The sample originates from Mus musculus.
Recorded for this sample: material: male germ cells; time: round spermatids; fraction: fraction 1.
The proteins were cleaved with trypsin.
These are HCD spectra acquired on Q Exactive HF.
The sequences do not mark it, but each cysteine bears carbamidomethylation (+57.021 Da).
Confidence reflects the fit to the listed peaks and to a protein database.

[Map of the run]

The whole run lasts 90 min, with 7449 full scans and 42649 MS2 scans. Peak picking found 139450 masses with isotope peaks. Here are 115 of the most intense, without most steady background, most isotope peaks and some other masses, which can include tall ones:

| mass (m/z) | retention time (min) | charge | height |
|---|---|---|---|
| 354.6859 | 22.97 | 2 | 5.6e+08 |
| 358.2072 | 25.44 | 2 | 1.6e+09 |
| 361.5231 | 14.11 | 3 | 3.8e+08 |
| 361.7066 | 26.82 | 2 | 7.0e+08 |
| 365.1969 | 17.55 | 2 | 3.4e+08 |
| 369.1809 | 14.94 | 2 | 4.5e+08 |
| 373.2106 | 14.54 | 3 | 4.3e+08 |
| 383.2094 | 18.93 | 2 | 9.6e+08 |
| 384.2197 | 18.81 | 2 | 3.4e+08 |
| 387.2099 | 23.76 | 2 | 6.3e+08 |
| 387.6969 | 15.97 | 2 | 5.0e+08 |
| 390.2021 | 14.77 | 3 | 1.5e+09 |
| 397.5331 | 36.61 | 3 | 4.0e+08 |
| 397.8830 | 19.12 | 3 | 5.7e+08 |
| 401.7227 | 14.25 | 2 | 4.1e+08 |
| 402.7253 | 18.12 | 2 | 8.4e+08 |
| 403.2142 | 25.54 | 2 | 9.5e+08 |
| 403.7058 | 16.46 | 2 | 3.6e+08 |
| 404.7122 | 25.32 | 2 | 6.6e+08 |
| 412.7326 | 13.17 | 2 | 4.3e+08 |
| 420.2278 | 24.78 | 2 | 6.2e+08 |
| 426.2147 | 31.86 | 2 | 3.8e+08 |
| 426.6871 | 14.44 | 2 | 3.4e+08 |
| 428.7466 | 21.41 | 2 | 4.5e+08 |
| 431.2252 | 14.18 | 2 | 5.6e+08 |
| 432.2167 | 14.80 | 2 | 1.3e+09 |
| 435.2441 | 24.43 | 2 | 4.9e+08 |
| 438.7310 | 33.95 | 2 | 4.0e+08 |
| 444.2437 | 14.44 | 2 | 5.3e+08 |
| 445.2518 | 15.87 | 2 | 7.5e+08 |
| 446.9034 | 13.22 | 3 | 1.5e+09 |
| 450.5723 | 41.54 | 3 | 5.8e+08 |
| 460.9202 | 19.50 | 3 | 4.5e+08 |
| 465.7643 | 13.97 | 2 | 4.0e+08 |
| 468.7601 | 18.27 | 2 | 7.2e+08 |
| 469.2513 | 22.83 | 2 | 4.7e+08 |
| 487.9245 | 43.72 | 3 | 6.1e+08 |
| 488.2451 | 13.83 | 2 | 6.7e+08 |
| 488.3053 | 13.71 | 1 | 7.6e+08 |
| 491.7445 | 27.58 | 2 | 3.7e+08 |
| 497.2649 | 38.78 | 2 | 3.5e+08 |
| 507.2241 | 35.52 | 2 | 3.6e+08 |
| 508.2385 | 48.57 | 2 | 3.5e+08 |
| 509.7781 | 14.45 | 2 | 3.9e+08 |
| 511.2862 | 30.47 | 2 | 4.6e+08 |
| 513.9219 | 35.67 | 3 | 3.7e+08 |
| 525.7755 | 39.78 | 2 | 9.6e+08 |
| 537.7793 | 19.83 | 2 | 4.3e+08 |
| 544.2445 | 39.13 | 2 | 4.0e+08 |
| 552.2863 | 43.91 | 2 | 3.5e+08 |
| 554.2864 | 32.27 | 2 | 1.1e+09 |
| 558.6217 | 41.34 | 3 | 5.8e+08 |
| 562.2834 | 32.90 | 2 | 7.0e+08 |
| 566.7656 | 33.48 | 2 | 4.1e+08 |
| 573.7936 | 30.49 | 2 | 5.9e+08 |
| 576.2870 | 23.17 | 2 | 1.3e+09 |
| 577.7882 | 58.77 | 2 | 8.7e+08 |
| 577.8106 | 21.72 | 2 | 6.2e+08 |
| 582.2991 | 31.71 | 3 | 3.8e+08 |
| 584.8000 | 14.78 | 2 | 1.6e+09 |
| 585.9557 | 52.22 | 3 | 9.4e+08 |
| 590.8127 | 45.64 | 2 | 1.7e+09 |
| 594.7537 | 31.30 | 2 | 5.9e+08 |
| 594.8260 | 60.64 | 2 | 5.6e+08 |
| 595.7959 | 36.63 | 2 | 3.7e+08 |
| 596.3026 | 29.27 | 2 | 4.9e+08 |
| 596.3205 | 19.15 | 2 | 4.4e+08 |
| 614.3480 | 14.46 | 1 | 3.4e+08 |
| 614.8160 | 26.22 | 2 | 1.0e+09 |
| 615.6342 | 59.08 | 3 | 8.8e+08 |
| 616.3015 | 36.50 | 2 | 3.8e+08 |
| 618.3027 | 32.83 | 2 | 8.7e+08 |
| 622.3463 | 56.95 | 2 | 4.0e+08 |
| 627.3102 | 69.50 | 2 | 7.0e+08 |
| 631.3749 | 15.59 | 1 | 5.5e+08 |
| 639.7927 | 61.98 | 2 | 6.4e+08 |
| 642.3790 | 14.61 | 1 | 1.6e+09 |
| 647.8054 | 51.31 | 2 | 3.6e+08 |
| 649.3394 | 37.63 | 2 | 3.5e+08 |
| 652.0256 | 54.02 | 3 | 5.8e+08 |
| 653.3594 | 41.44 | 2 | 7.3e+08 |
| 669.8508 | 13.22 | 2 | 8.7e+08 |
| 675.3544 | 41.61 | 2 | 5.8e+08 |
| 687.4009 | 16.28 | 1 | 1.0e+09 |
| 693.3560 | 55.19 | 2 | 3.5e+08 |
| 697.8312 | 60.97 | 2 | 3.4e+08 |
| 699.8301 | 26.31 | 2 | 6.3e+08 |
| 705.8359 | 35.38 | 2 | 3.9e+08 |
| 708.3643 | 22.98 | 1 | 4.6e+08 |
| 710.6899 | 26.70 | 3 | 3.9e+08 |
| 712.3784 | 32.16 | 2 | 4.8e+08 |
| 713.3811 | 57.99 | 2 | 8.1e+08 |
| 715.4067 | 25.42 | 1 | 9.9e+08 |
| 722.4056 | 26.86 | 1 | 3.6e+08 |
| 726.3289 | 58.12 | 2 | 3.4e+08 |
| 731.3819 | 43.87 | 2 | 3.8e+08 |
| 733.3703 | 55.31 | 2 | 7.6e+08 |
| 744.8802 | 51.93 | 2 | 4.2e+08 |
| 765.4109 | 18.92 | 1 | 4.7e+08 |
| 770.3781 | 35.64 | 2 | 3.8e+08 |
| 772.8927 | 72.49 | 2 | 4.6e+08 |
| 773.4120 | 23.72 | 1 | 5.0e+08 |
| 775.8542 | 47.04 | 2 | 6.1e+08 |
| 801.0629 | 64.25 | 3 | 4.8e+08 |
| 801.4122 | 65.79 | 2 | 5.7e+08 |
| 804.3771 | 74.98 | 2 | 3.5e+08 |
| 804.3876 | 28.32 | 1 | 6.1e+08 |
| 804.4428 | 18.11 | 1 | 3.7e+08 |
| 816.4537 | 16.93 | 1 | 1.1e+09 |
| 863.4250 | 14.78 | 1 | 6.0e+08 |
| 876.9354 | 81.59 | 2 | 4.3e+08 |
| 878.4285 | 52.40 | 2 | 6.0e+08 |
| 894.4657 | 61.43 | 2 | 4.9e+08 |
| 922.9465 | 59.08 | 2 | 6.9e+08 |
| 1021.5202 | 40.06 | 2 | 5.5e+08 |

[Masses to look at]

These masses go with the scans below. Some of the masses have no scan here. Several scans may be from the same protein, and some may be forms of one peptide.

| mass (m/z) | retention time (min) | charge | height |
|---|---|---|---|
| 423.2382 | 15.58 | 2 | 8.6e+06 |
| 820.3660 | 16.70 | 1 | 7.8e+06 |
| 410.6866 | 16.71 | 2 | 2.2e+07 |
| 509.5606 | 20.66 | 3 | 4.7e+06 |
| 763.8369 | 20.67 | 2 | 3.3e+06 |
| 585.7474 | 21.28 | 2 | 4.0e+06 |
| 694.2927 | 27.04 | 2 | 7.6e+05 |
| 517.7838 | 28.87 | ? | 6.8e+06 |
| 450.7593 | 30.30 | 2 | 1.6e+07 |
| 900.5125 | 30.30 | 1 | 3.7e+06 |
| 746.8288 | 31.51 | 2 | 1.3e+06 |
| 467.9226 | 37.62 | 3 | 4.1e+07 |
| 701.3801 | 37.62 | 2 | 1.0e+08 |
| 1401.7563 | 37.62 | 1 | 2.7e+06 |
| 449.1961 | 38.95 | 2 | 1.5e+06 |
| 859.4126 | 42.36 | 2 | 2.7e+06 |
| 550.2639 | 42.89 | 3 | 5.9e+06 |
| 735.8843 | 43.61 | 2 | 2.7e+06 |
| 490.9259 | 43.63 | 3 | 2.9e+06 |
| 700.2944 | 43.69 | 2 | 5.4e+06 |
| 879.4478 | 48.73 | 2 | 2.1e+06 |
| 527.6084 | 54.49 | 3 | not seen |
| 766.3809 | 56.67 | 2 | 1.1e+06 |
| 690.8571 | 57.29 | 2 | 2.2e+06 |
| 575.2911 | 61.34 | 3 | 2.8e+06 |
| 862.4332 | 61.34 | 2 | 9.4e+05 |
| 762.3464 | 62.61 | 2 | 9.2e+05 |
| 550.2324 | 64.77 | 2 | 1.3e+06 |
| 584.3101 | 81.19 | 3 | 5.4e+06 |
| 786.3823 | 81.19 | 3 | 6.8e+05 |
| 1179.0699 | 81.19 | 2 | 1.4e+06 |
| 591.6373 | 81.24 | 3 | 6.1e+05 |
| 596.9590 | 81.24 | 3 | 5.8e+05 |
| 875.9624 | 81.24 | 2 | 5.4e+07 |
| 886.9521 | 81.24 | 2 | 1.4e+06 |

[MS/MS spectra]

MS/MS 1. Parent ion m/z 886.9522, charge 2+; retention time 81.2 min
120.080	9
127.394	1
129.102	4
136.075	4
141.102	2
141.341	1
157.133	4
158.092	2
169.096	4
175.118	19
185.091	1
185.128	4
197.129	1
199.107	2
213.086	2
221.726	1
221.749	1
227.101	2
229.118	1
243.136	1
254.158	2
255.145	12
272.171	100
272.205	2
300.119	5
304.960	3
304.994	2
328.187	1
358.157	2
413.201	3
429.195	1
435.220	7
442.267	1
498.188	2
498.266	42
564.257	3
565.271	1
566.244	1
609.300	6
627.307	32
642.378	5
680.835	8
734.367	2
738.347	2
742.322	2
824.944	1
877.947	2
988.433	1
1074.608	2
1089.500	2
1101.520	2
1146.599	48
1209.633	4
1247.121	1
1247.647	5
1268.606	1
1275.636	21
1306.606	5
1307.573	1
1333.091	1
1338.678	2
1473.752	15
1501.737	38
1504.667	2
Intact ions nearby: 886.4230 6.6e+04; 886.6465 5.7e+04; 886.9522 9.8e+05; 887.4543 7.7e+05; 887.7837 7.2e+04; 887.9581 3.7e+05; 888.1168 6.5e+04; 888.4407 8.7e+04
Possible peptides:
1. LALDELLQLDEPEPR, carrying a sodium ion in place of a proton (+21.982 Da) at an undetermined site - 90%
Protein: Adenosine deaminase domain-containing protein 1 (Adad1, Q5SUE7)
Matched peaks:
- a2, 157.133
- y1-NH3, 158.092
- y1, 175.118
- b2, 185.128
- internal EP-CO, 199.107
- internal EP, 227.101
- internal LD, 229.118
- y2-H2O, 254.158
- y2-NH3, 255.145
- y2, 272.171
- internal LDE, 358.157
- b4, 435.220
- y4, 498.266
- b5, 564.257
- y5-H2O, 609.300
- y5, 627.307
- y12^2+, 738.347
- y6, 742.322
- parent-H2O^2+, 877.947
- b10, 1146.599
- y10, 1209.633
- a11, 1247.647
- b11, 1275.636
- y11, 1338.678
- b13, 1501.737

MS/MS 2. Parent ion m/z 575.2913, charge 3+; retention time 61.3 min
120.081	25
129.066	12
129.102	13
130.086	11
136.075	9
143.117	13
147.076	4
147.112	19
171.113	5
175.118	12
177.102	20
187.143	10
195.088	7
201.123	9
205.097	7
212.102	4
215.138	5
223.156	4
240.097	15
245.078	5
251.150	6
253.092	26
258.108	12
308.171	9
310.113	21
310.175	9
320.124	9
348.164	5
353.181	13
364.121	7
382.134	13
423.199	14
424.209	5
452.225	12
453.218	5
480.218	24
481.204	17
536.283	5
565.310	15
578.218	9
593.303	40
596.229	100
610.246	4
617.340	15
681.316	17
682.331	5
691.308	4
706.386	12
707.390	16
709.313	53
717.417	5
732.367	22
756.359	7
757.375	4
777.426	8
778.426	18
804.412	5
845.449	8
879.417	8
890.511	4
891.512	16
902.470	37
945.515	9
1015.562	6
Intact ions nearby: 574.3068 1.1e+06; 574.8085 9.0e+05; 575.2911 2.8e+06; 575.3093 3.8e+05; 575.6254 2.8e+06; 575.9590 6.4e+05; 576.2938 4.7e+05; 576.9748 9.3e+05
Possible peptides:
1. HDEVDILGLDGHIYK - 99%
Protein: Glutamine rich 2 (Qrich2, A0A140LIY9)
Matched peaks:
- y1-H2O, 129.102
- y1-NH3, 130.086
- Y immonium, 136.075
- internal LG-CO, 143.117
- y2-NH3^2+, 147.076
- y1, 147.112
- internal LG, 171.113
- internal GH, 195.088
- internal HI-CO, 223.156
- internal DE, 245.078
- internal HI, 251.150
- b2, 253.092
- internal GHI, 308.171
- internal DGH, 310.113
- y2, 310.175
- b3-H2O, 364.121
- b3, 382.134
- internal LDGH, 423.199
- b4, 481.204
- b5-H2O, 578.218
- b5, 596.229
- y5, 617.340
- a6, 681.316
- b6-H2O, 691.308
- b6, 709.313
- y6, 732.367
- y7, 845.449
- b8, 879.417
- y8, 902.470
- y9, 1015.562
Probably mixed in: EQLAIAEFAR (2+), giving y1 175.118, b2 258.108, y5 593.303, y6 706.386, y7 777.426, y8 890.511

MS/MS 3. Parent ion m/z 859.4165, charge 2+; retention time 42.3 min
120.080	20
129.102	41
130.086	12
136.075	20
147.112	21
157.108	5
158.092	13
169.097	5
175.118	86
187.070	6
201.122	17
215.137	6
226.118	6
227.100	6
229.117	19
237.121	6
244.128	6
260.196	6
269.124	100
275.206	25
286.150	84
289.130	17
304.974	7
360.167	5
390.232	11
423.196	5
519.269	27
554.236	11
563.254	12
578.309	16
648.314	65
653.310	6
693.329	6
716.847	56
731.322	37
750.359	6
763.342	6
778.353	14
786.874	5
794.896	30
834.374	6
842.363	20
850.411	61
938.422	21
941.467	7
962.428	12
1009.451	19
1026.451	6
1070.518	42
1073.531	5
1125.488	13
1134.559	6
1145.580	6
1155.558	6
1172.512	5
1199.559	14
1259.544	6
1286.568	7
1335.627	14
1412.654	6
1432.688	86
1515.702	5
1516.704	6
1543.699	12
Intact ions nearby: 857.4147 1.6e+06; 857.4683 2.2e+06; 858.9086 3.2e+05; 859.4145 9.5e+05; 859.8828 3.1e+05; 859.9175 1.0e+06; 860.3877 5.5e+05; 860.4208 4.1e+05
Possible peptides:
1. ERPPLYQADEAAAMR - 99%
Protein: Glutamine rich 2 (Qrich2, A0A140LIY9)
Matched peaks:
- Y immonium, 136.075
- y1-H2O, 157.108
- y1-NH3, 158.092
- y1, 175.118
- internal AD, 187.070
- b2-NH3, 269.124
- b2, 286.150
- y2-NH3, 289.130
- y3-NH3, 360.167
- y5, 519.269
- y10^2+, 563.254
- y6, 648.314
- y13^2+, 716.847
- y7, 763.342
- y14^2+, 794.896
- y8, 834.374
- parent-H2O^2+, 850.411
- y9, 962.428
- b9, 1070.518
- y10, 1125.488
- b10, 1199.559
- y12, 1335.627
- b13, 1412.654
- y13, 1432.688
- b14, 1543.699

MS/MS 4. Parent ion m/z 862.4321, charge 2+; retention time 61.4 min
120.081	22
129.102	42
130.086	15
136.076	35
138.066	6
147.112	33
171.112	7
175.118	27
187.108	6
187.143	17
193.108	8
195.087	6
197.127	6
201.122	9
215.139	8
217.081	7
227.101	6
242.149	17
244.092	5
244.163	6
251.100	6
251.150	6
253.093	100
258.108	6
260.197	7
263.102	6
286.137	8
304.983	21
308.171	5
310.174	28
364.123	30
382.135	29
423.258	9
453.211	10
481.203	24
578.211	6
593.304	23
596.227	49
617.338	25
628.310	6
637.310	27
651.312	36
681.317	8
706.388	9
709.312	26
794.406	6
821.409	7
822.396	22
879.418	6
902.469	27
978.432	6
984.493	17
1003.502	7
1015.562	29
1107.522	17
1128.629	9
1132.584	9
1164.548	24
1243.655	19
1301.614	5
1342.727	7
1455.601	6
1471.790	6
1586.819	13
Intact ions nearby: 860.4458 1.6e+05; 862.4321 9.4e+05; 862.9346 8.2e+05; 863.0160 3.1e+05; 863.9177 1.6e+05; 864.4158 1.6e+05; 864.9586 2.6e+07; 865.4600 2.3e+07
Same neutral mass as scan 2, at another charge and at about the same time. Shared peaks include that scan's b5, b6, b8, y1, y2, y5, y8 and y9.
Possible peptides:
1. HDEVDILGLDGHIYK - 99%
Protein: Glutamine rich 2 (Qrich2, A0A140LIY9)
Matched peaks:
- y1-H2O, 129.102
- y1-NH3, 130.086
- Y immonium, 136.076
- y1, 147.112
- internal LG, 171.112
- internal GH, 195.087
- internal HI, 251.150
- b2, 253.093
- internal GLD, 286.137
- internal GHI, 308.171
- y2, 310.174
- b3-H2O, 364.123
- b3, 382.135
- y3, 423.258
- b4, 481.203
- b5-H2O, 578.211
- b5, 596.227
- y5, 617.338
- b12^2+, 651.312
- a6, 681.317
- b6, 709.312
- a7, 794.406
- b7, 822.396
- b8, 879.418
- y8, 902.469
- y9, 1015.562
- b10, 1107.522
- y10, 1128.629
- b11, 1164.548
- y11, 1243.655
- b12, 1301.614
- y12, 1342.727
- y13, 1471.790
- y14, 1586.819

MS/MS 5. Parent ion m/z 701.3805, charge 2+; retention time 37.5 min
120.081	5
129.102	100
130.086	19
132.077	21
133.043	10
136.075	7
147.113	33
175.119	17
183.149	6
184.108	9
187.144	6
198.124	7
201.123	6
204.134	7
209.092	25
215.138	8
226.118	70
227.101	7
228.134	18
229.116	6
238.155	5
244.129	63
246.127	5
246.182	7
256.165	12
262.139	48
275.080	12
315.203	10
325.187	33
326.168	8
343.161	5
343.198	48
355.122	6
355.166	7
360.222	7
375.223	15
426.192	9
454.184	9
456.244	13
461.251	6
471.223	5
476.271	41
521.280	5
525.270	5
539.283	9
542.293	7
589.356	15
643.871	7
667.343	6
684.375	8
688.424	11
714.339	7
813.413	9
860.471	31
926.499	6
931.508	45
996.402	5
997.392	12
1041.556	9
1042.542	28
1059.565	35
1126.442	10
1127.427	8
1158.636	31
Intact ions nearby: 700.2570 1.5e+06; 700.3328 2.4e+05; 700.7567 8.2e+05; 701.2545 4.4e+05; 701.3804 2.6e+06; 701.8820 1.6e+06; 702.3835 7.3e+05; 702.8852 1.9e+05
Possible peptides:
1. DKVQAGDVITIDK - 99%
Protein: RuvB-like 2 (Ruvbl2, Q9WTM5)
Matched peaks:
- y1-H2O, 129.102
- y1-NH3, 130.086
- y1, 147.113
- internal IT-CO, 187.144
- internal ID-CO, 201.123
- internal IT, 215.138
- b2-H2O, 226.118
- b2-NH3, 227.101
- internal VQ, 228.134
- internal ID, 229.116
- b2, 244.129
- y2, 262.139
- a3, 315.203
- b3-H2O, 325.187
- b3-NH3, 326.168
- internal AGDV, 343.161
- b3, 343.198
- y3, 375.223
- y4, 476.271
- y10-H2O^2+, 521.280
- b5-NH3, 525.270
- b5, 542.293
- y5, 589.356
- y12^2+, 643.871
- y6, 688.424
- b7, 714.339
- b8, 813.413
- y8, 860.471
- b9, 926.499
- y9, 931.508
- y10-H2O, 1041.556
- y10-NH3, 1042.542
- y10, 1059.565
- y11, 1158.636

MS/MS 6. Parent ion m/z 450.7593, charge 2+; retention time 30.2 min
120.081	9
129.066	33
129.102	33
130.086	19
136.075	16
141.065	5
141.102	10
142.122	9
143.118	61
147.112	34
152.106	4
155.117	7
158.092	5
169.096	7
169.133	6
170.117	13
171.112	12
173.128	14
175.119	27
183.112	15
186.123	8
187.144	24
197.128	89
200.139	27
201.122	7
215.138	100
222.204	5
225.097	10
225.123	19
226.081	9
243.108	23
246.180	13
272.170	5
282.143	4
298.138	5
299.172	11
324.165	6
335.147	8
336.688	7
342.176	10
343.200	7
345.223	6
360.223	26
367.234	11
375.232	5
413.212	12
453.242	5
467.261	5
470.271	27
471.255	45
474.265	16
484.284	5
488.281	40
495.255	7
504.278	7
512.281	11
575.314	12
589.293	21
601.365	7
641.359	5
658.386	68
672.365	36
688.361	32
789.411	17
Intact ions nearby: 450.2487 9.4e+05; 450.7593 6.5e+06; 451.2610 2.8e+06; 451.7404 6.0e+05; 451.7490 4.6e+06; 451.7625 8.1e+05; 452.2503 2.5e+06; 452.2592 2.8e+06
Possible peptides:
1. EIGIQNVK - 99%
Protein: General transcription factor IIF subunit 2 (Gtf2f2, Q8R0A0)
Matched peaks:
- y1-H2O, 129.102
- y1-NH3, 130.086
- y1, 147.112
- a2, 215.138
- b2-H2O, 225.123
- y2, 246.180
- b3-H2O, 282.143
- internal GIQ, 299.172
- internal QNV, 342.176
- y3-NH3, 343.200
- y3, 360.223
- internal GIQN, 413.212
- y4-H2O, 470.271
- y4-NH3, 471.255
- y4, 488.281
- y5, 601.365
- y6-NH3, 641.359
- y6, 658.386

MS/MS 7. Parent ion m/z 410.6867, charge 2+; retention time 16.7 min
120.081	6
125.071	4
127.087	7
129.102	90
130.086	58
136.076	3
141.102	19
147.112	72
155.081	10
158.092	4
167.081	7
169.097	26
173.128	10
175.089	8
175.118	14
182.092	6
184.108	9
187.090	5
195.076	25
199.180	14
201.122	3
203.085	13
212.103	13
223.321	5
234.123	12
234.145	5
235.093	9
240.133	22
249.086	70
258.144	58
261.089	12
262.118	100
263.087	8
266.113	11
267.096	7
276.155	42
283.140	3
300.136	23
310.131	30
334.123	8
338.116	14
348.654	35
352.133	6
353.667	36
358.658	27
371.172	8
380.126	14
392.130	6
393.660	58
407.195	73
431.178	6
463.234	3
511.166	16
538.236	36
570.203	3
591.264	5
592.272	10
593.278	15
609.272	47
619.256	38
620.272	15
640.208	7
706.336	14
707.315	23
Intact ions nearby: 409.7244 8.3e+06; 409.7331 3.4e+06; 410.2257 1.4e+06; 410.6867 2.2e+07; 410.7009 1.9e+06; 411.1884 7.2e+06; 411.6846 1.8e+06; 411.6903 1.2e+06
Possible peptides:
1. NPAMMEK - 99%
Protein: Adenosine deaminase domain-containing protein 1 (Adad1, Q5SUE7)
Matched peaks:
- y1-H2O, 129.102
- y1-NH3, 130.086
- y1, 147.112
- a2, 184.108
- b2-NH3, 195.076
- b2, 212.103
- y2-H2O, 258.144
- b3-NH3, 266.113
- y2, 276.155
- b3, 283.140
- internal PAM, 300.136
- internal AMM, 334.123
- y6^2+, 353.667
- internal MME, 392.130
- y3, 407.195
- internal PAMM, 431.178
- y4, 538.236
- y5-H2O, 591.264
- y5, 609.272

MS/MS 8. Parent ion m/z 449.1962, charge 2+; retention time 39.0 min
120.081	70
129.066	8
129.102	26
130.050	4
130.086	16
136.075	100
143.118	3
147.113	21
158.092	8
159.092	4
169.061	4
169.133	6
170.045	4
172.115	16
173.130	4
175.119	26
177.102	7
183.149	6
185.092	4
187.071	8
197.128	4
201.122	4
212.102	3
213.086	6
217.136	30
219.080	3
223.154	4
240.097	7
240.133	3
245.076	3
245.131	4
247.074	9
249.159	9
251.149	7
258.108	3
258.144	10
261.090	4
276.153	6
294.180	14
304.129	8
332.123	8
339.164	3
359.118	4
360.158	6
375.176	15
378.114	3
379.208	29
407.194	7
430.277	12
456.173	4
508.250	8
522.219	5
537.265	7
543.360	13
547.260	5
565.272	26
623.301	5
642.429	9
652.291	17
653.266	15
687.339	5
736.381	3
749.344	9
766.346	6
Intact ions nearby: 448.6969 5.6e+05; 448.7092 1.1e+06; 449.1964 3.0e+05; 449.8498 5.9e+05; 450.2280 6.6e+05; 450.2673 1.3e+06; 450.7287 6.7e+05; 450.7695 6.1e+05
Possible peptides:
1. MLMDMEK - 99%
Protein: Glutamine rich 2 (Qrich2, A0A140LIY9)
Matched peaks:
- y1-H2O, 129.102
- y1-NH3, 130.086
- y1, 147.113
- a2, 217.136
- b2, 245.131
- y2-H2O, 258.144
- y2, 276.153
- y3, 407.194
- y4, 522.219
- y5, 653.266
- y6, 766.346

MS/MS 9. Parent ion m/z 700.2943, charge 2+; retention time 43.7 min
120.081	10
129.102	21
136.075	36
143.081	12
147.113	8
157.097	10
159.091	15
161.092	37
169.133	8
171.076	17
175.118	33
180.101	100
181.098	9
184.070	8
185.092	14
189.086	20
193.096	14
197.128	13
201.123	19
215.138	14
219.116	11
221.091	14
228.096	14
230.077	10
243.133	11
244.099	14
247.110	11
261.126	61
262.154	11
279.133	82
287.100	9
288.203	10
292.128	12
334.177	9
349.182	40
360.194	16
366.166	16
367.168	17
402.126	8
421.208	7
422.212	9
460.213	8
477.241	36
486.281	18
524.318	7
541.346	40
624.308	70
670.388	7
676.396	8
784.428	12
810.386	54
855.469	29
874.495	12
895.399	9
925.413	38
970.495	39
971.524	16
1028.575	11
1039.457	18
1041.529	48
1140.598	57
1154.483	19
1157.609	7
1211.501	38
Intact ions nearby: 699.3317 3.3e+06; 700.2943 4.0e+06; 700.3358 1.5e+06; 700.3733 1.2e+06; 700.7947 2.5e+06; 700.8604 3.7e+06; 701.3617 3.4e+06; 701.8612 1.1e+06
Possible peptides:
1. TSGN(+0.98)NDWFQSSR - 95%
Protein: Adenosine deaminase domain-containing protein 1 (Adad1, Q5SUE7)
Matched peaks:
- F immonium, 120.081
- W immonium, 159.091
- a2, 161.092
- b2-H2O, 171.076
- y1, 175.118
- b2, 189.086
- b3-H2O, 228.096
- y2, 262.154
- internal GN(+0.98)N, 287.100
- y3, 349.182
- internal GN(+0.98)ND, 402.126
- y4-NH3, 460.213
- y4, 477.241
- y5, 624.308
- y6, 810.386
- y7, 925.413
- y8, 1039.457
- y9, 1154.483
- y10, 1211.501

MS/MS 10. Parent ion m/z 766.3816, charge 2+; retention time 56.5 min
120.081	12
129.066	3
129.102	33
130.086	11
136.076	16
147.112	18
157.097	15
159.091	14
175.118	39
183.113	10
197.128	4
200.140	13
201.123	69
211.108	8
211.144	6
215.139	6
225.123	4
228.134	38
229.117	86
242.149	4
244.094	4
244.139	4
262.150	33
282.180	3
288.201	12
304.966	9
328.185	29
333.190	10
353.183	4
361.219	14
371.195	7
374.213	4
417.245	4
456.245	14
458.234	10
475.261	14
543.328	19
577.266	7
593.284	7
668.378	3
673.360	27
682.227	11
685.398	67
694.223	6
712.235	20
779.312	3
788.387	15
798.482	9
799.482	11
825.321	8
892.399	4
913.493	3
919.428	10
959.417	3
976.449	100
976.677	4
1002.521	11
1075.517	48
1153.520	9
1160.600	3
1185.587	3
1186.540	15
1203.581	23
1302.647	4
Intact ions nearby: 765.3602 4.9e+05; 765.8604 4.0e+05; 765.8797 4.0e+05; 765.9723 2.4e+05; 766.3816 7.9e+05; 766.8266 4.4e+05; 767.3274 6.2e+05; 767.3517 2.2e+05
Possible peptides:
1. DLVQVGMDQQELR with an M+1 precursor - 99%
Protein: Glutamine rich 2 (Qrich2, A0A140LIY9)
Matched peaks:
- internal VG-CO, 129.102
- internal VG, 157.097
- y1, 175.118
- internal VQ-CO, 200.140
- a2, 201.123
- b2-H2O, 211.108
- internal VQ, 228.134
- b2, 229.117
- internal DQ, 244.094
- y2, 288.201
- b3, 328.185
- y3, 417.245
- b4, 456.245
- y10-H2O^2+, 593.284
- y5, 673.360
- y6, 788.387
- y7, 919.428
- y8-NH3, 959.417
- y8, 976.449
- y9, 1075.517
- y10-NH3, 1186.540
- y10, 1203.581
- y11, 1302.647

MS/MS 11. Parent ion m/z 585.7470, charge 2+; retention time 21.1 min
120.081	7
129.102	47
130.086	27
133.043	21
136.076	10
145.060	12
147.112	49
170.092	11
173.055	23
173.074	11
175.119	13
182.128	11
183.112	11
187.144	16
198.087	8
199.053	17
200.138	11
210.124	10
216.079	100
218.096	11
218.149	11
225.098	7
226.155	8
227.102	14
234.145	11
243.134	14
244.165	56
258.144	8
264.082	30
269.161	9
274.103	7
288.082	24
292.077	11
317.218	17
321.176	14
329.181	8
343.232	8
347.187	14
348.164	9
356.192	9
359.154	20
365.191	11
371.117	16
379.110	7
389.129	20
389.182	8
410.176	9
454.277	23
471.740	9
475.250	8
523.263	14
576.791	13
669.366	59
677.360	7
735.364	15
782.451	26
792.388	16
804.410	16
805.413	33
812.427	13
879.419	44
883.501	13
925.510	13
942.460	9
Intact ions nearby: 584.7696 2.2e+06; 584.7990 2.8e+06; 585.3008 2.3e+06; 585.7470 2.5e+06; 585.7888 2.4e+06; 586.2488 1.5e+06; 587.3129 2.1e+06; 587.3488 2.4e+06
Possible peptides:
1. CMSGPYQEAK - 99%
Protein: Adenosine deaminase domain-containing protein 1 (Adad1, Q5SUE7)
Matched peaks:
- y1-H2O, 129.102
- y1-NH3, 130.086
- a1, 133.043
- Y immonium, 136.076
- y1, 147.112
- y2-H2O, 200.138
- y2, 218.149
- a2, 264.082
- b2, 292.077
- y3-H2O, 329.181
- y3, 347.187
- b3, 379.110
- internal PYQ, 389.182
- y4, 475.250
- y6, 735.364
- y7, 792.388
- y8, 879.419
Probably mixed in: DGDTLSQHGIK (2+), giving b2 173.055, b3 288.082, y3 317.218, b4 389.129, y4 454.277, y6 669.366, y7 782.451, y8 883.501

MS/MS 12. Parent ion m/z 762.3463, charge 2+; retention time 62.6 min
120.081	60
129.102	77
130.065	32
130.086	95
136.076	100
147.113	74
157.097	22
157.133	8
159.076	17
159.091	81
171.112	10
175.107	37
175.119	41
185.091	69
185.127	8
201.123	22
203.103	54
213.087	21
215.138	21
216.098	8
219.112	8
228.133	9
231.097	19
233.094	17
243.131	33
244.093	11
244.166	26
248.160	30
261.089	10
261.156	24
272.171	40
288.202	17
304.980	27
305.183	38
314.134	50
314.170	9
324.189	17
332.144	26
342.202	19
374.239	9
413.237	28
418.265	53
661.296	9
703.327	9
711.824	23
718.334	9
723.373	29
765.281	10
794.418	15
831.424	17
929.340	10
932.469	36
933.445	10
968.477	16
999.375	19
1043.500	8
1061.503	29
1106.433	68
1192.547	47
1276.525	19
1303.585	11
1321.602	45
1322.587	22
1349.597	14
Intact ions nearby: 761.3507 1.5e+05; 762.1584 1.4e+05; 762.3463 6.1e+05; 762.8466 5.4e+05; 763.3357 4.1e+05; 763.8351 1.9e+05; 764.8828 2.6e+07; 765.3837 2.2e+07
Possible peptides:
1. TTEMETIYDLGTK plus a sodium ion in place of a proton (+21.982 Da), site not determined - 90%
Protein: RuvB-like 2 (Ruvbl2, Q9WTM5)
Matched peaks:
- y1-H2O, 129.102
- y1-NH3, 130.086
- Y immonium, 136.076
- y1, 147.113
- internal GT, 159.076
- internal LG, 171.112
- a2, 175.107
- b2-H2O, 185.091
- b2, 203.103
- internal TE-H2O, 213.087
- internal TI, 215.138
- internal TE, 231.097
- internal EM-CO, 233.094
- y2, 248.160
- internal EM, 261.089
- y3, 305.183
- b3-H2O, 314.134
- b3, 332.144
- y4, 418.265
- y11^2+, 661.296
- y12^2+, 711.824
- y6, 718.334
- y7, 831.424
- y8, 932.469
- y9-H2O, 1043.500
- y9, 1061.503
- b9, 1106.433
- y10, 1192.547
- b11, 1276.525
- y11-H2O, 1303.585
- y11, 1321.602

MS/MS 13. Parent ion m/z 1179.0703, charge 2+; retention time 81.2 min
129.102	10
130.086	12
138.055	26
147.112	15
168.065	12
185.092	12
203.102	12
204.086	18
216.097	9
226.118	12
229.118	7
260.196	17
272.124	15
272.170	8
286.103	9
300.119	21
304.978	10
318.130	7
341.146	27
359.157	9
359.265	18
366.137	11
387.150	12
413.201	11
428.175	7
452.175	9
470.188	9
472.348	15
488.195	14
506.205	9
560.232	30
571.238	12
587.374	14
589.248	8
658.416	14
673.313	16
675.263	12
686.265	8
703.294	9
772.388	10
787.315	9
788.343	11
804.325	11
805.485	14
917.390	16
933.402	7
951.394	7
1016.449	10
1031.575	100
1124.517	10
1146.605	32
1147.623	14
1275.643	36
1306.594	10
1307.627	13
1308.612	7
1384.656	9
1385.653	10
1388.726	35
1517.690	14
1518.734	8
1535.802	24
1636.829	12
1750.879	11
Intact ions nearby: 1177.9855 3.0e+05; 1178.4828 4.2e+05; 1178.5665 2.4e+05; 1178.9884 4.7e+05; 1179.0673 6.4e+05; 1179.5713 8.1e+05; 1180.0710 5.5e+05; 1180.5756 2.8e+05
Possible peptides:
1. TTSSETNTFLEDPEFADIVLK - 99%
Protein: Phosphatidylinositol 4-kinase type 2-beta (Pi4k2b, Q8CBQ5)
Matched peaks:
- y1-H2O, 129.102
- y1-NH3, 130.086
- y1, 147.112
- b2-H2O, 185.092
- b2, 203.102
- internal TN, 216.097
- internal DI, 229.118
- y2, 260.196
- b3-H2O, 272.124
- internal SET-H2O, 300.119
- internal SET, 318.130
- b4-H2O, 359.157
- y3, 359.265
- y4, 472.348
- b5-H2O, 488.195
- b5, 506.205
- internal PEFAD, 560.232
- y5, 587.374
- b6-H2O, 589.248
- y6, 658.416
- internal PEFADI, 673.313
- b7-H2O, 703.294
- y7, 805.485
- b9-H2O, 951.394
- y9, 1031.575
- y10, 1146.605
- y11, 1275.643
- y12, 1388.726
- y13, 1535.802
- y14, 1636.829
- y15, 1750.879

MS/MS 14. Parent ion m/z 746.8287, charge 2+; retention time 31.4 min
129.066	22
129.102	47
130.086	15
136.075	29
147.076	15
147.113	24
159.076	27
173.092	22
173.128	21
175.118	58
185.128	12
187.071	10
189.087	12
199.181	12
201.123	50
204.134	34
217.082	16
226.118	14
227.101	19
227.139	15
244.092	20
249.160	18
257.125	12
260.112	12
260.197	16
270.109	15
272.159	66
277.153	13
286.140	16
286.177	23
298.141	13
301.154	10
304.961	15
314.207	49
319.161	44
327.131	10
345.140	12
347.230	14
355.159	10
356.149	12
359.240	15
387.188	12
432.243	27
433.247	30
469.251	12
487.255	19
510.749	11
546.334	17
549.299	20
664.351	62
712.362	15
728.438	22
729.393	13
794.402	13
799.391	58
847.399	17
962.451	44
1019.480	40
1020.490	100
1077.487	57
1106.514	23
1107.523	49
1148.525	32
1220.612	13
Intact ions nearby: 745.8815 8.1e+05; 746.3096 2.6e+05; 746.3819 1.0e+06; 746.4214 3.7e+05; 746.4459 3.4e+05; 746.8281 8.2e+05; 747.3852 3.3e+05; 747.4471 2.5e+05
Possible peptides:
1. GADTADYSYSTVSR - 99%
Protein: Glutamine rich 2 (Qrich2, A0A140LIY9)
Matched peaks:
- b2, 129.066
- Y immonium, 136.075
- y1, 175.118
- b3, 244.092
- b4-H2O, 327.131
- b4, 345.140
- y5, 549.299
- y6, 712.362
- y7, 799.391
- y8, 962.451
- y9, 1077.487
- y10, 1148.525

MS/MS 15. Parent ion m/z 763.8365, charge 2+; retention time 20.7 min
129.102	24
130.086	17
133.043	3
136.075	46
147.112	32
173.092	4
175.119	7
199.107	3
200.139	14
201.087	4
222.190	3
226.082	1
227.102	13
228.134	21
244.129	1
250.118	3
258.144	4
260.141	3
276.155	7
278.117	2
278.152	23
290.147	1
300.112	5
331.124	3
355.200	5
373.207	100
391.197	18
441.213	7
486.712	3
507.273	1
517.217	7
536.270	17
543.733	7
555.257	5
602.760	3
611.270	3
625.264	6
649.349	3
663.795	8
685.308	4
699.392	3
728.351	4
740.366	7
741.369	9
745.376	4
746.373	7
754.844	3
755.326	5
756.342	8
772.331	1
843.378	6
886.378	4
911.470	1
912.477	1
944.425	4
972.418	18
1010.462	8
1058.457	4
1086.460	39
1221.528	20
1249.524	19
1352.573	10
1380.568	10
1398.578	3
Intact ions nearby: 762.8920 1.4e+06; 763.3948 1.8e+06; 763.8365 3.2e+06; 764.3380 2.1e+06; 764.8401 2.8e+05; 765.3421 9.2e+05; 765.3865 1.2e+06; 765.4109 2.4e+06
Possible peptides:
1. AECRPAASENYMK - 99%
Protein: General transcription factor IIF subunit 2 (Gtf2f2, Q8R0A0)
Matched peaks:
- y1-H2O, 129.102
- y1-NH3, 130.086
- C(cam) immonium, 133.043
- Y immonium, 136.075
- y1, 147.112
- a2, 173.092
- b2, 201.087
- y2-H2O, 260.141
- y2, 278.152
- internal SEN, 331.124
- y3, 441.213
- b9^2+, 486.712
- b4, 517.217
- b10^2+, 543.733
- y4, 555.257
- b11^2+, 625.264
- y11^2+, 663.795
- b6, 685.308
- a7, 728.351
- parent-NH3^2+, 755.326
- b7, 756.342
- b8, 843.378
- a9, 944.425
- b9, 972.418
- y9, 1010.462
- b10, 1086.460
- a11, 1221.528
- b11, 1249.524
- a12, 1352.573
- b12, 1380.568

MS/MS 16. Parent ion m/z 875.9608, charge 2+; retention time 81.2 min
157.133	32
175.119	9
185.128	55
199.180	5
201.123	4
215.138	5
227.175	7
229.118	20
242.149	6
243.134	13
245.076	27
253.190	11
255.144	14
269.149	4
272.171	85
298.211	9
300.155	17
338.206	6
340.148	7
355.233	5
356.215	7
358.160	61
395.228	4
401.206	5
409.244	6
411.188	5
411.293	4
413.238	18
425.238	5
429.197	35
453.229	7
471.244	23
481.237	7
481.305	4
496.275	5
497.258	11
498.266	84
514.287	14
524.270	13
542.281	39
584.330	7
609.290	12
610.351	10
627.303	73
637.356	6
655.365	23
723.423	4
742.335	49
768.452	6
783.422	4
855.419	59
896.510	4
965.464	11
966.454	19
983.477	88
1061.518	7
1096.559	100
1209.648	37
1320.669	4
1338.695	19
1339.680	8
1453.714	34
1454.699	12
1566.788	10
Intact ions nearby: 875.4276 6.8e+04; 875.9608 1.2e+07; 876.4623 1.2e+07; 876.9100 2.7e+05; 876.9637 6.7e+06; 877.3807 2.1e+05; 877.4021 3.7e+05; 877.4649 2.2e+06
Compared with scan 1, the neutral mass is about 21.98 Da lighter. Recurring here: that scan's b2, y1, y2, y4, y5, y6, y10 and y11. Moved by the same mass: scan 1's b4 to 413.238, b5 to 542.281.
Possible peptides:
1. LALDELLQLDEPEPR - 99%
Protein: Adenosine deaminase domain-containing protein 1 (Adad1, Q5SUE7)
Matched peaks:
- a2, 157.133
- y1, 175.119
- b2, 185.128
- internal LL-CO, 199.180
- internal LD-CO, 201.123
- internal EL-CO, 215.138
- internal LL, 227.175
- internal LD, 229.118
- internal LQ, 242.149
- internal EL, 243.134
- internal DE, 245.076
- y2-NH3, 255.144
- y2, 272.171
- b3, 298.211
- internal ALD, 300.155
- internal ELL-H2O, 338.206
- internal LDE-H2O, 340.148
- internal LLQ, 355.233
- internal ELL, 356.215
- internal LDE, 358.160
- b4-H2O, 395.228
- b4, 413.238
- internal ALDE, 429.197
- internal LDEL, 471.244
- y4-NH3, 481.237
- y4, 498.266
- a5, 514.287
- b5-H2O, 524.270
- b5, 542.281
- y5, 627.303
- b6-H2O, 637.356
- b6, 655.365
- y6, 742.335
- b7, 768.452
- y7, 855.419
- b8, 896.510
- y8-H2O, 965.464
- y8-NH3, 966.454
- y8, 983.477
- y9, 1096.559
- y10, 1209.648
- y11-H2O, 1320.669
- y11, 1338.695
- y12, 1453.714
- y13, 1566.788

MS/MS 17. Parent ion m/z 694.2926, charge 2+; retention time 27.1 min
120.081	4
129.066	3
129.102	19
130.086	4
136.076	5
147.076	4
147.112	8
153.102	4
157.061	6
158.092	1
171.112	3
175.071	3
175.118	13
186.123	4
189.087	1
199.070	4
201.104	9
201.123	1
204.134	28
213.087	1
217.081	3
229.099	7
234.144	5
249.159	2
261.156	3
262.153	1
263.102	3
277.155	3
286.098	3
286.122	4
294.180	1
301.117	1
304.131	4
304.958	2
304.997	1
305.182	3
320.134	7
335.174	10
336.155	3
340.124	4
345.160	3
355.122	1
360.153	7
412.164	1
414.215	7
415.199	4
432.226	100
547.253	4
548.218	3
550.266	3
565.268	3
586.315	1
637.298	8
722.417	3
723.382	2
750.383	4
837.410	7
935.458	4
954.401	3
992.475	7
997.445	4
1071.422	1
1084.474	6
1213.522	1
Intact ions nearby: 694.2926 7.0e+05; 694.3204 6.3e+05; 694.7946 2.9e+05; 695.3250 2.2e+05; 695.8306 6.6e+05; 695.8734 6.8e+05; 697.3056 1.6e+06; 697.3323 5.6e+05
Possible peptides:
1. SSESCSLSNMASK - 99%
Protein: Adenosine deaminase domain-containing protein 1 (Adad1, Q5SUE7)
Matched peaks:
- y1-H2O, 129.102
- y1-NH3, 130.086
- a2, 147.076
- y1, 147.112
- b2-H2O, 157.061
- b2, 175.071
- y2, 234.144
- y3, 305.182
- y5, 550.266
- y6, 637.298
- y7, 750.383
- y8, 837.410
- y9, 997.445
- y10, 1084.474
- y11, 1213.522

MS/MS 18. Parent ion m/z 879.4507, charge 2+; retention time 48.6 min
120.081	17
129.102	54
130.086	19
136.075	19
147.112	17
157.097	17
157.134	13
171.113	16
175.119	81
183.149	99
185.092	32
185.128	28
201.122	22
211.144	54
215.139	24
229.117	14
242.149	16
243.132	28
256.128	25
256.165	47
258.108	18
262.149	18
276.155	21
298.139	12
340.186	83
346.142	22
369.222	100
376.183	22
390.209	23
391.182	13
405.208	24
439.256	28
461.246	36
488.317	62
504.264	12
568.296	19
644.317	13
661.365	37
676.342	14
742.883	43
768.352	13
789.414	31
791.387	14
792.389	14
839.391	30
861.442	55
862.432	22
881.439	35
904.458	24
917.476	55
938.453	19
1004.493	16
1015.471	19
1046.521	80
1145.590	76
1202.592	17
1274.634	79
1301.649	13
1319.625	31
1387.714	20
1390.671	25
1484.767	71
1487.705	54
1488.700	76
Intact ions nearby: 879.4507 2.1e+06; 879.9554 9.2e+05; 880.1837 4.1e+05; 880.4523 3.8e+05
Possible peptides:
1. SSVPIEVEQQSLAQSR - 99%
Protein: Glutamine rich 2 (Qrich2, A0A140LIY9)
Matched peaks:
- y1, 175.119
- b3-H2O, 256.128
- y2, 262.149
- internal PIE, 340.186
- y3, 390.209
- internal VPIE, 439.256
- y4, 461.246
- internal PIEVE, 568.296
- y6, 661.365
- y13^2+, 742.883
- y7, 789.414
- y8, 917.476
- y9, 1046.521
- y10, 1145.590
- y11, 1274.634
- y12, 1387.714
- y13, 1484.767

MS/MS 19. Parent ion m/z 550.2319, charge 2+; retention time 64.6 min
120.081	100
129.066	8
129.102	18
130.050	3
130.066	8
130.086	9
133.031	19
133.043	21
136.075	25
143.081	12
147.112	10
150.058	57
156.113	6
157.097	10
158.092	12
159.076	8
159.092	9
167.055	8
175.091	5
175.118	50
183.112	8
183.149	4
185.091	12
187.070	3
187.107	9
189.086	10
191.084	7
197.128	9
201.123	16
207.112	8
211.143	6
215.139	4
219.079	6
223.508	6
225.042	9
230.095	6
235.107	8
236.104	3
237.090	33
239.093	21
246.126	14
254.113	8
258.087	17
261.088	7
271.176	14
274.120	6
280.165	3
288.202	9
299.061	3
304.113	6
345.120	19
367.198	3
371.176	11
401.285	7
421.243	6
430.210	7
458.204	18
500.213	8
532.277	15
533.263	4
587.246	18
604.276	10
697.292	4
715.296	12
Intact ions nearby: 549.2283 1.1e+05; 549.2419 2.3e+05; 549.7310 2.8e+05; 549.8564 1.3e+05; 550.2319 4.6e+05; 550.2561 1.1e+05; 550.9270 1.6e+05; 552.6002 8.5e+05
Possible peptides:
1. SPCIEQFSM with an M+1 precursor - 99%
Protein: Adenosine deaminase domain-containing protein 1 (Adad1, Q5SUE7)
Matched peaks:
- F immonium, 120.081
- C(cam) immonium, 133.043
- y1, 150.058
- a2, 157.097
- b2, 185.091
- y2-H2O, 219.079
- y2, 237.090
- b3, 345.120
- internal PCI, 371.176
- a4, 430.210
- b4, 458.204
- internal PCIE, 500.213
- b5, 587.246
- b6-H2O, 697.292
- b6, 715.296

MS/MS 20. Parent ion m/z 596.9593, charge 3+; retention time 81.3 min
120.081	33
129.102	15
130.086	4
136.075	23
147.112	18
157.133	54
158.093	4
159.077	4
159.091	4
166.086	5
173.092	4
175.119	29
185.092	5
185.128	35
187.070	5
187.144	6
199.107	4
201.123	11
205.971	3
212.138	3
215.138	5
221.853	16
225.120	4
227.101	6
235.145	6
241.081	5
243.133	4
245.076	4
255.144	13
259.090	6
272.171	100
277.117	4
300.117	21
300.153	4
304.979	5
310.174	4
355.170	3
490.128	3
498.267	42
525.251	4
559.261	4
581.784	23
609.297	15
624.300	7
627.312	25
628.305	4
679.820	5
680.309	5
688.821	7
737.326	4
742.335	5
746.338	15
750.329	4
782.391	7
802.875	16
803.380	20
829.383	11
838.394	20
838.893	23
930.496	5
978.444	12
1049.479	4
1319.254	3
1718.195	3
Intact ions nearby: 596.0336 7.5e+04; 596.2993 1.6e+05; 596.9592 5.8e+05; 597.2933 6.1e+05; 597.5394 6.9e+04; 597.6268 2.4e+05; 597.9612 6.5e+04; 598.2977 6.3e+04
Compared with scan 16, this peptide measures about 37.95 Da heavier. The peaks in common include that scan's b2, y1, y2, y4 and y5.
Possible peptides:
1. LALDELLQLDEPEPR + a calcium ion in place of two protons (+37.947 Da) (site open) - 90%
Protein: Adenosine deaminase domain-containing protein 1 (Adad1, Q5SUE7)
Matched peaks:
- a2, 157.133
- y1-NH3, 158.093
- y1, 175.119
- b2, 185.128
- internal EP-CO, 199.107
- internal EL-CO, 215.138
- internal EP, 227.101
- internal EL, 243.133
- internal DE, 245.076
- y2-NH3, 255.144
- y2, 272.171
- internal ALD, 300.153
- y4, 498.267
- y5-H2O, 609.297
- y10^2+, 624.300
- y5, 627.312
- y11-H2O^2+, 679.820
- y11-NH3^2+, 680.309
- y11^2+, 688.821
- y12-H2O^2+, 737.326
- y12^2+, 746.338
- y13^2+, 802.875
- y13^2+ iso1, 803.380
- y14-H2O^2+, 829.383
- y14^2+, 838.394
- y14^2+ iso1, 838.893

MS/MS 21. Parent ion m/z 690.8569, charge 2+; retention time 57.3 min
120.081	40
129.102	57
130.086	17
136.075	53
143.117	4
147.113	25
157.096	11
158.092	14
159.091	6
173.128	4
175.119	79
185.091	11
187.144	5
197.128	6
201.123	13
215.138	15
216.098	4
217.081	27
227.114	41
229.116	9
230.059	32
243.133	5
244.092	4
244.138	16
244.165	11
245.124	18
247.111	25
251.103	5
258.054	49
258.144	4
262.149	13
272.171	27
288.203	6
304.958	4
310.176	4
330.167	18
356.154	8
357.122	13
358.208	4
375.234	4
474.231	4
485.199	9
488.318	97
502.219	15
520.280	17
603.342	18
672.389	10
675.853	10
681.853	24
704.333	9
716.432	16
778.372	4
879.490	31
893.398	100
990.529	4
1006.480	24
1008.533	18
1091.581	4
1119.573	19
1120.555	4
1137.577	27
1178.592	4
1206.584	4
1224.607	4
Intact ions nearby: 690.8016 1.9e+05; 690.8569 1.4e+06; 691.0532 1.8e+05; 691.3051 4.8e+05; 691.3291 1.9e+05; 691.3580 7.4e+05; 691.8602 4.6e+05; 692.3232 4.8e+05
Possible peptides:
1. SREEYLDLLSR - 99%
Protein: Glutamine rich 2 (Qrich2, A0A140LIY9)
Matched peaks:
- Y immonium, 136.075
- y1-NH3, 158.092
- internal LS-CO, 173.128
- y1, 175.119
- internal LS, 201.123
- b2-NH3, 227.114
- internal LD, 229.116
- b2, 244.138
- y2-NH3, 245.124
- y2, 262.149
- b3-NH3, 356.154
- y3-NH3, 358.208
- y3, 375.234
- a4, 474.231
- b4-NH3, 485.199
- y4, 488.318
- b4, 502.219
- y5, 603.342
- parent-H2O^2+, 681.853
- y6, 716.432
- b6, 778.372
- y7, 879.490
- b7, 893.398
- y8-H2O, 990.529
- b8, 1006.480
- y8, 1008.533
- b9, 1119.573
- y9-NH3, 1120.555
- y9, 1137.577
- b10, 1206.584

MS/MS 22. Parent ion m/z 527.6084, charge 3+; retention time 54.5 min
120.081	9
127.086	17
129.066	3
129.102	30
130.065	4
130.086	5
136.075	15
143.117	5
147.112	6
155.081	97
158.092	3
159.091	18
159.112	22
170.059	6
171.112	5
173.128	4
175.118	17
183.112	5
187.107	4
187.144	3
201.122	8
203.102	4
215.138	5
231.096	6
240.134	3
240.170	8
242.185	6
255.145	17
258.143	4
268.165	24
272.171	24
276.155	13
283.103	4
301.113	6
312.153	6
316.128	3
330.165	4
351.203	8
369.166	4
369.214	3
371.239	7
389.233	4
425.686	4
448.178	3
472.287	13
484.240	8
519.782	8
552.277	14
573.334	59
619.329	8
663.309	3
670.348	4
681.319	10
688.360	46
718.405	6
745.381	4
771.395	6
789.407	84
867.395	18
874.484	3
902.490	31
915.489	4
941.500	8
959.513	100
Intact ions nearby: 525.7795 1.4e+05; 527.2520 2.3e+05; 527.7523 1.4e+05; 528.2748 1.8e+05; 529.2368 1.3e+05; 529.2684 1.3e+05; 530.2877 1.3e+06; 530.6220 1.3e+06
Possible peptides:
1. YGGSTVAAGVVTEIKE - 90%
Protein: HBS1-like protein (Hbs1l, Q69ZS7)
Matched peaks:
- Y immonium, 136.075
- y2-H2O, 258.143
- y2, 276.155
- y3, 389.233
- b5-H2O, 448.178
- y5, 619.329
- y6, 718.405
- y8, 874.484

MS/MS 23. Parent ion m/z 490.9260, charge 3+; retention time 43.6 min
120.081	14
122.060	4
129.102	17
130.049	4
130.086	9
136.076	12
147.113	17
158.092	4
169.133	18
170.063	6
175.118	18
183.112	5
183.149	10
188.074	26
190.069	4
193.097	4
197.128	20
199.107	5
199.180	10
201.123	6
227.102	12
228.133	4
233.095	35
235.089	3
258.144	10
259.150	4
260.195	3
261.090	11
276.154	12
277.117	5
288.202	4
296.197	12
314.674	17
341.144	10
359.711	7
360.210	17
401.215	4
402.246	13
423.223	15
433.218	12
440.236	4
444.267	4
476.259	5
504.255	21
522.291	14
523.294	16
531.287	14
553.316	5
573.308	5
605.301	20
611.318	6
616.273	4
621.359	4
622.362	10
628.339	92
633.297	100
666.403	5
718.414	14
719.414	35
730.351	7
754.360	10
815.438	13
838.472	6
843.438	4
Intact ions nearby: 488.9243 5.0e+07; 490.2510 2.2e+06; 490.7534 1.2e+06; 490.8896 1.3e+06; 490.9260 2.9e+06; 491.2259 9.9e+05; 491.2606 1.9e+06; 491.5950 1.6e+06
Possible peptides:
1. RFEAEPLPENIR - 99%
Protein: Phosphatidylinositol 4-kinase type 2-beta (Pi4k2b, Q8CBQ5)
Matched peaks:
- F immonium, 120.081
- y1-NH3, 158.092
- y1, 175.118
- internal EP-CO, 199.107
- internal EP, 227.102
- internal NI, 228.133
- internal FE, 277.117
- y2, 288.202
- y5^2+, 314.674
- internal PEN, 341.144
- y3, 402.246
- b3, 433.218
- a4, 476.259
- b4, 504.255
- y4, 531.287
- a5, 605.301
- y5-NH3, 611.318
- b5-NH3, 616.273
- y5, 628.339
- b5, 633.297
- b6, 730.351
- a7, 815.438
- y7, 838.472
- b7, 843.438
Probably mixed in: MEPVVFEK (2+), giving y1 147.113, b2 261.090, y2 276.154, y3 423.223, y4 522.291, y5 621.359, y6 718.414

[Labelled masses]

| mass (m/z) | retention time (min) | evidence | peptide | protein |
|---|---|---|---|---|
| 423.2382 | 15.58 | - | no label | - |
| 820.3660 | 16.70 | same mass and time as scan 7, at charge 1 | NPAMMEK | Adad1 |
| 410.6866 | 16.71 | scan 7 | NPAMMEK | Adad1 |
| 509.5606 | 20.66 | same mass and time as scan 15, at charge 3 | AECRPAASENYMK | Gtf2f2 |
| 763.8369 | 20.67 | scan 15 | AECRPAASENYMK | Gtf2f2 |
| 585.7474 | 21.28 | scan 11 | CMSGPYQEAK | Adad1 |
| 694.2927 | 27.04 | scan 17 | SSESCSLSNMASK | Adad1 |
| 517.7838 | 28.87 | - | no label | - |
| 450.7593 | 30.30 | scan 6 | EIGIQNVK | Gtf2f2 |
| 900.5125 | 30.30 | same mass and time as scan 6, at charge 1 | EIGIQNVK | Gtf2f2 |
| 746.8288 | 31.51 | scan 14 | GADTADYSYSTVSR | Qrich2 |
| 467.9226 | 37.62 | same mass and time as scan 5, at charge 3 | DKVQAGDVITIDK | Ruvbl2 |
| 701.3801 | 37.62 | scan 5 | DKVQAGDVITIDK | Ruvbl2 |
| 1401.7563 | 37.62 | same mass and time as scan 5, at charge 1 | DKVQAGDVITIDK | Ruvbl2 |
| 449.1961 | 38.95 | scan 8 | MLMDMEK | Qrich2 |
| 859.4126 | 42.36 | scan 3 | ERPPLYQADEAAAMR | Qrich2 |
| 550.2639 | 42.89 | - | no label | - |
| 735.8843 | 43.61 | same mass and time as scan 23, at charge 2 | RFEAEPLPENIR | Pi4k2b |
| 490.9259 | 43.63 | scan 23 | RFEAEPLPENIR | Pi4k2b |
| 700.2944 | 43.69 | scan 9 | TSGN(+0.98)NDWFQSSR | Adad1 |
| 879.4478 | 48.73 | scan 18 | SSVPIEVEQQSLAQSR | Qrich2 |
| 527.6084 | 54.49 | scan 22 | YGGSTVAAGVVTEIKE | Hbs1l |
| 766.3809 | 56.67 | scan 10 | DLVQVGMDQQELR with an M+1 precursor | Qrich2 |
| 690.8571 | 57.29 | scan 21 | SREEYLDLLSR | Qrich2 |
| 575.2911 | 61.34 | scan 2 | HDEVDILGLDGHIYK | Qrich2 |
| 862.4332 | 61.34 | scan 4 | HDEVDILGLDGHIYK | Qrich2 |
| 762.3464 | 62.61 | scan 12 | TTEMETIYDLGTK and a sodium ion in place of a proton (+21.982 Da), position not fixed by the fragments | Ruvbl2 |
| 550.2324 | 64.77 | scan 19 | SPCIEQFSM with an M+1 precursor | Adad1 |
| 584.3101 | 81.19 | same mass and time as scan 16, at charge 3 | LALDELLQLDEPEPR | Adad1 |
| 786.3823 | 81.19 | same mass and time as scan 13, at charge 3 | TTSSETNTFLEDPEFADIVLK | Pi4k2b |
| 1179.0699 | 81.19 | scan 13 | TTSSETNTFLEDPEFADIVLK | Pi4k2b |
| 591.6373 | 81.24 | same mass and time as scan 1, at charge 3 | LALDELLQLDEPEPR and a sodium ion in place of a proton (+21.982 Da), position not fixed by the fragments | Adad1 |
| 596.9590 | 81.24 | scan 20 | LALDELLQLDEPEPR + a calcium ion in place of two protons (+37.947 Da) (site open) | Adad1 |
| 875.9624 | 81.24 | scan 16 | LALDELLQLDEPEPR | Adad1 |
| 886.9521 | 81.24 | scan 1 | LALDELLQLDEPEPR plus a sodium ion in place of a proton (+21.982 Da), site not determined | Adad1 |

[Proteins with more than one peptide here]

- Scans 1, 7, 9, 11, 16, 17, 19 and 20: 6 peptides of Adenosine deaminase domain-containing protein 1 (Adad1, Q5SUE7). These scans cover residues 43-54, 82-94, 199-213, 338-344, 583-592 and 611-619 of its 619 residues.
- Scans 2, 3, 4, 8, 10, 14, 18 and 21: 7 peptides of Glutamine rich 2 (Qrich2, A0A140LIY9). These scans cover residues 227-237, 584-599, 693-705, 1992-2006, 2092-2098, 2131-2144 and 2176-2190 of its 2337 residues.
- Scans 5 and 12: 2 peptides of RuvB-like 2 (Ruvbl2, Q9WTM5). These scans cover residues 165-177 and 185-197 of its 463 residues.
- Scans 6 and 15: 2 peptides of General transcription factor IIF subunit 2 (Gtf2f2, Q8R0A0). These scans cover residues 114-126 and 219-226 of its 249 residues.
- Scans 13 and 23: 2 peptides of Phosphatidylinositol 4-kinase type 2-beta (Pi4k2b, Q8CBQ5). These scans cover residues 80-100 and 260-271 of its 469 residues.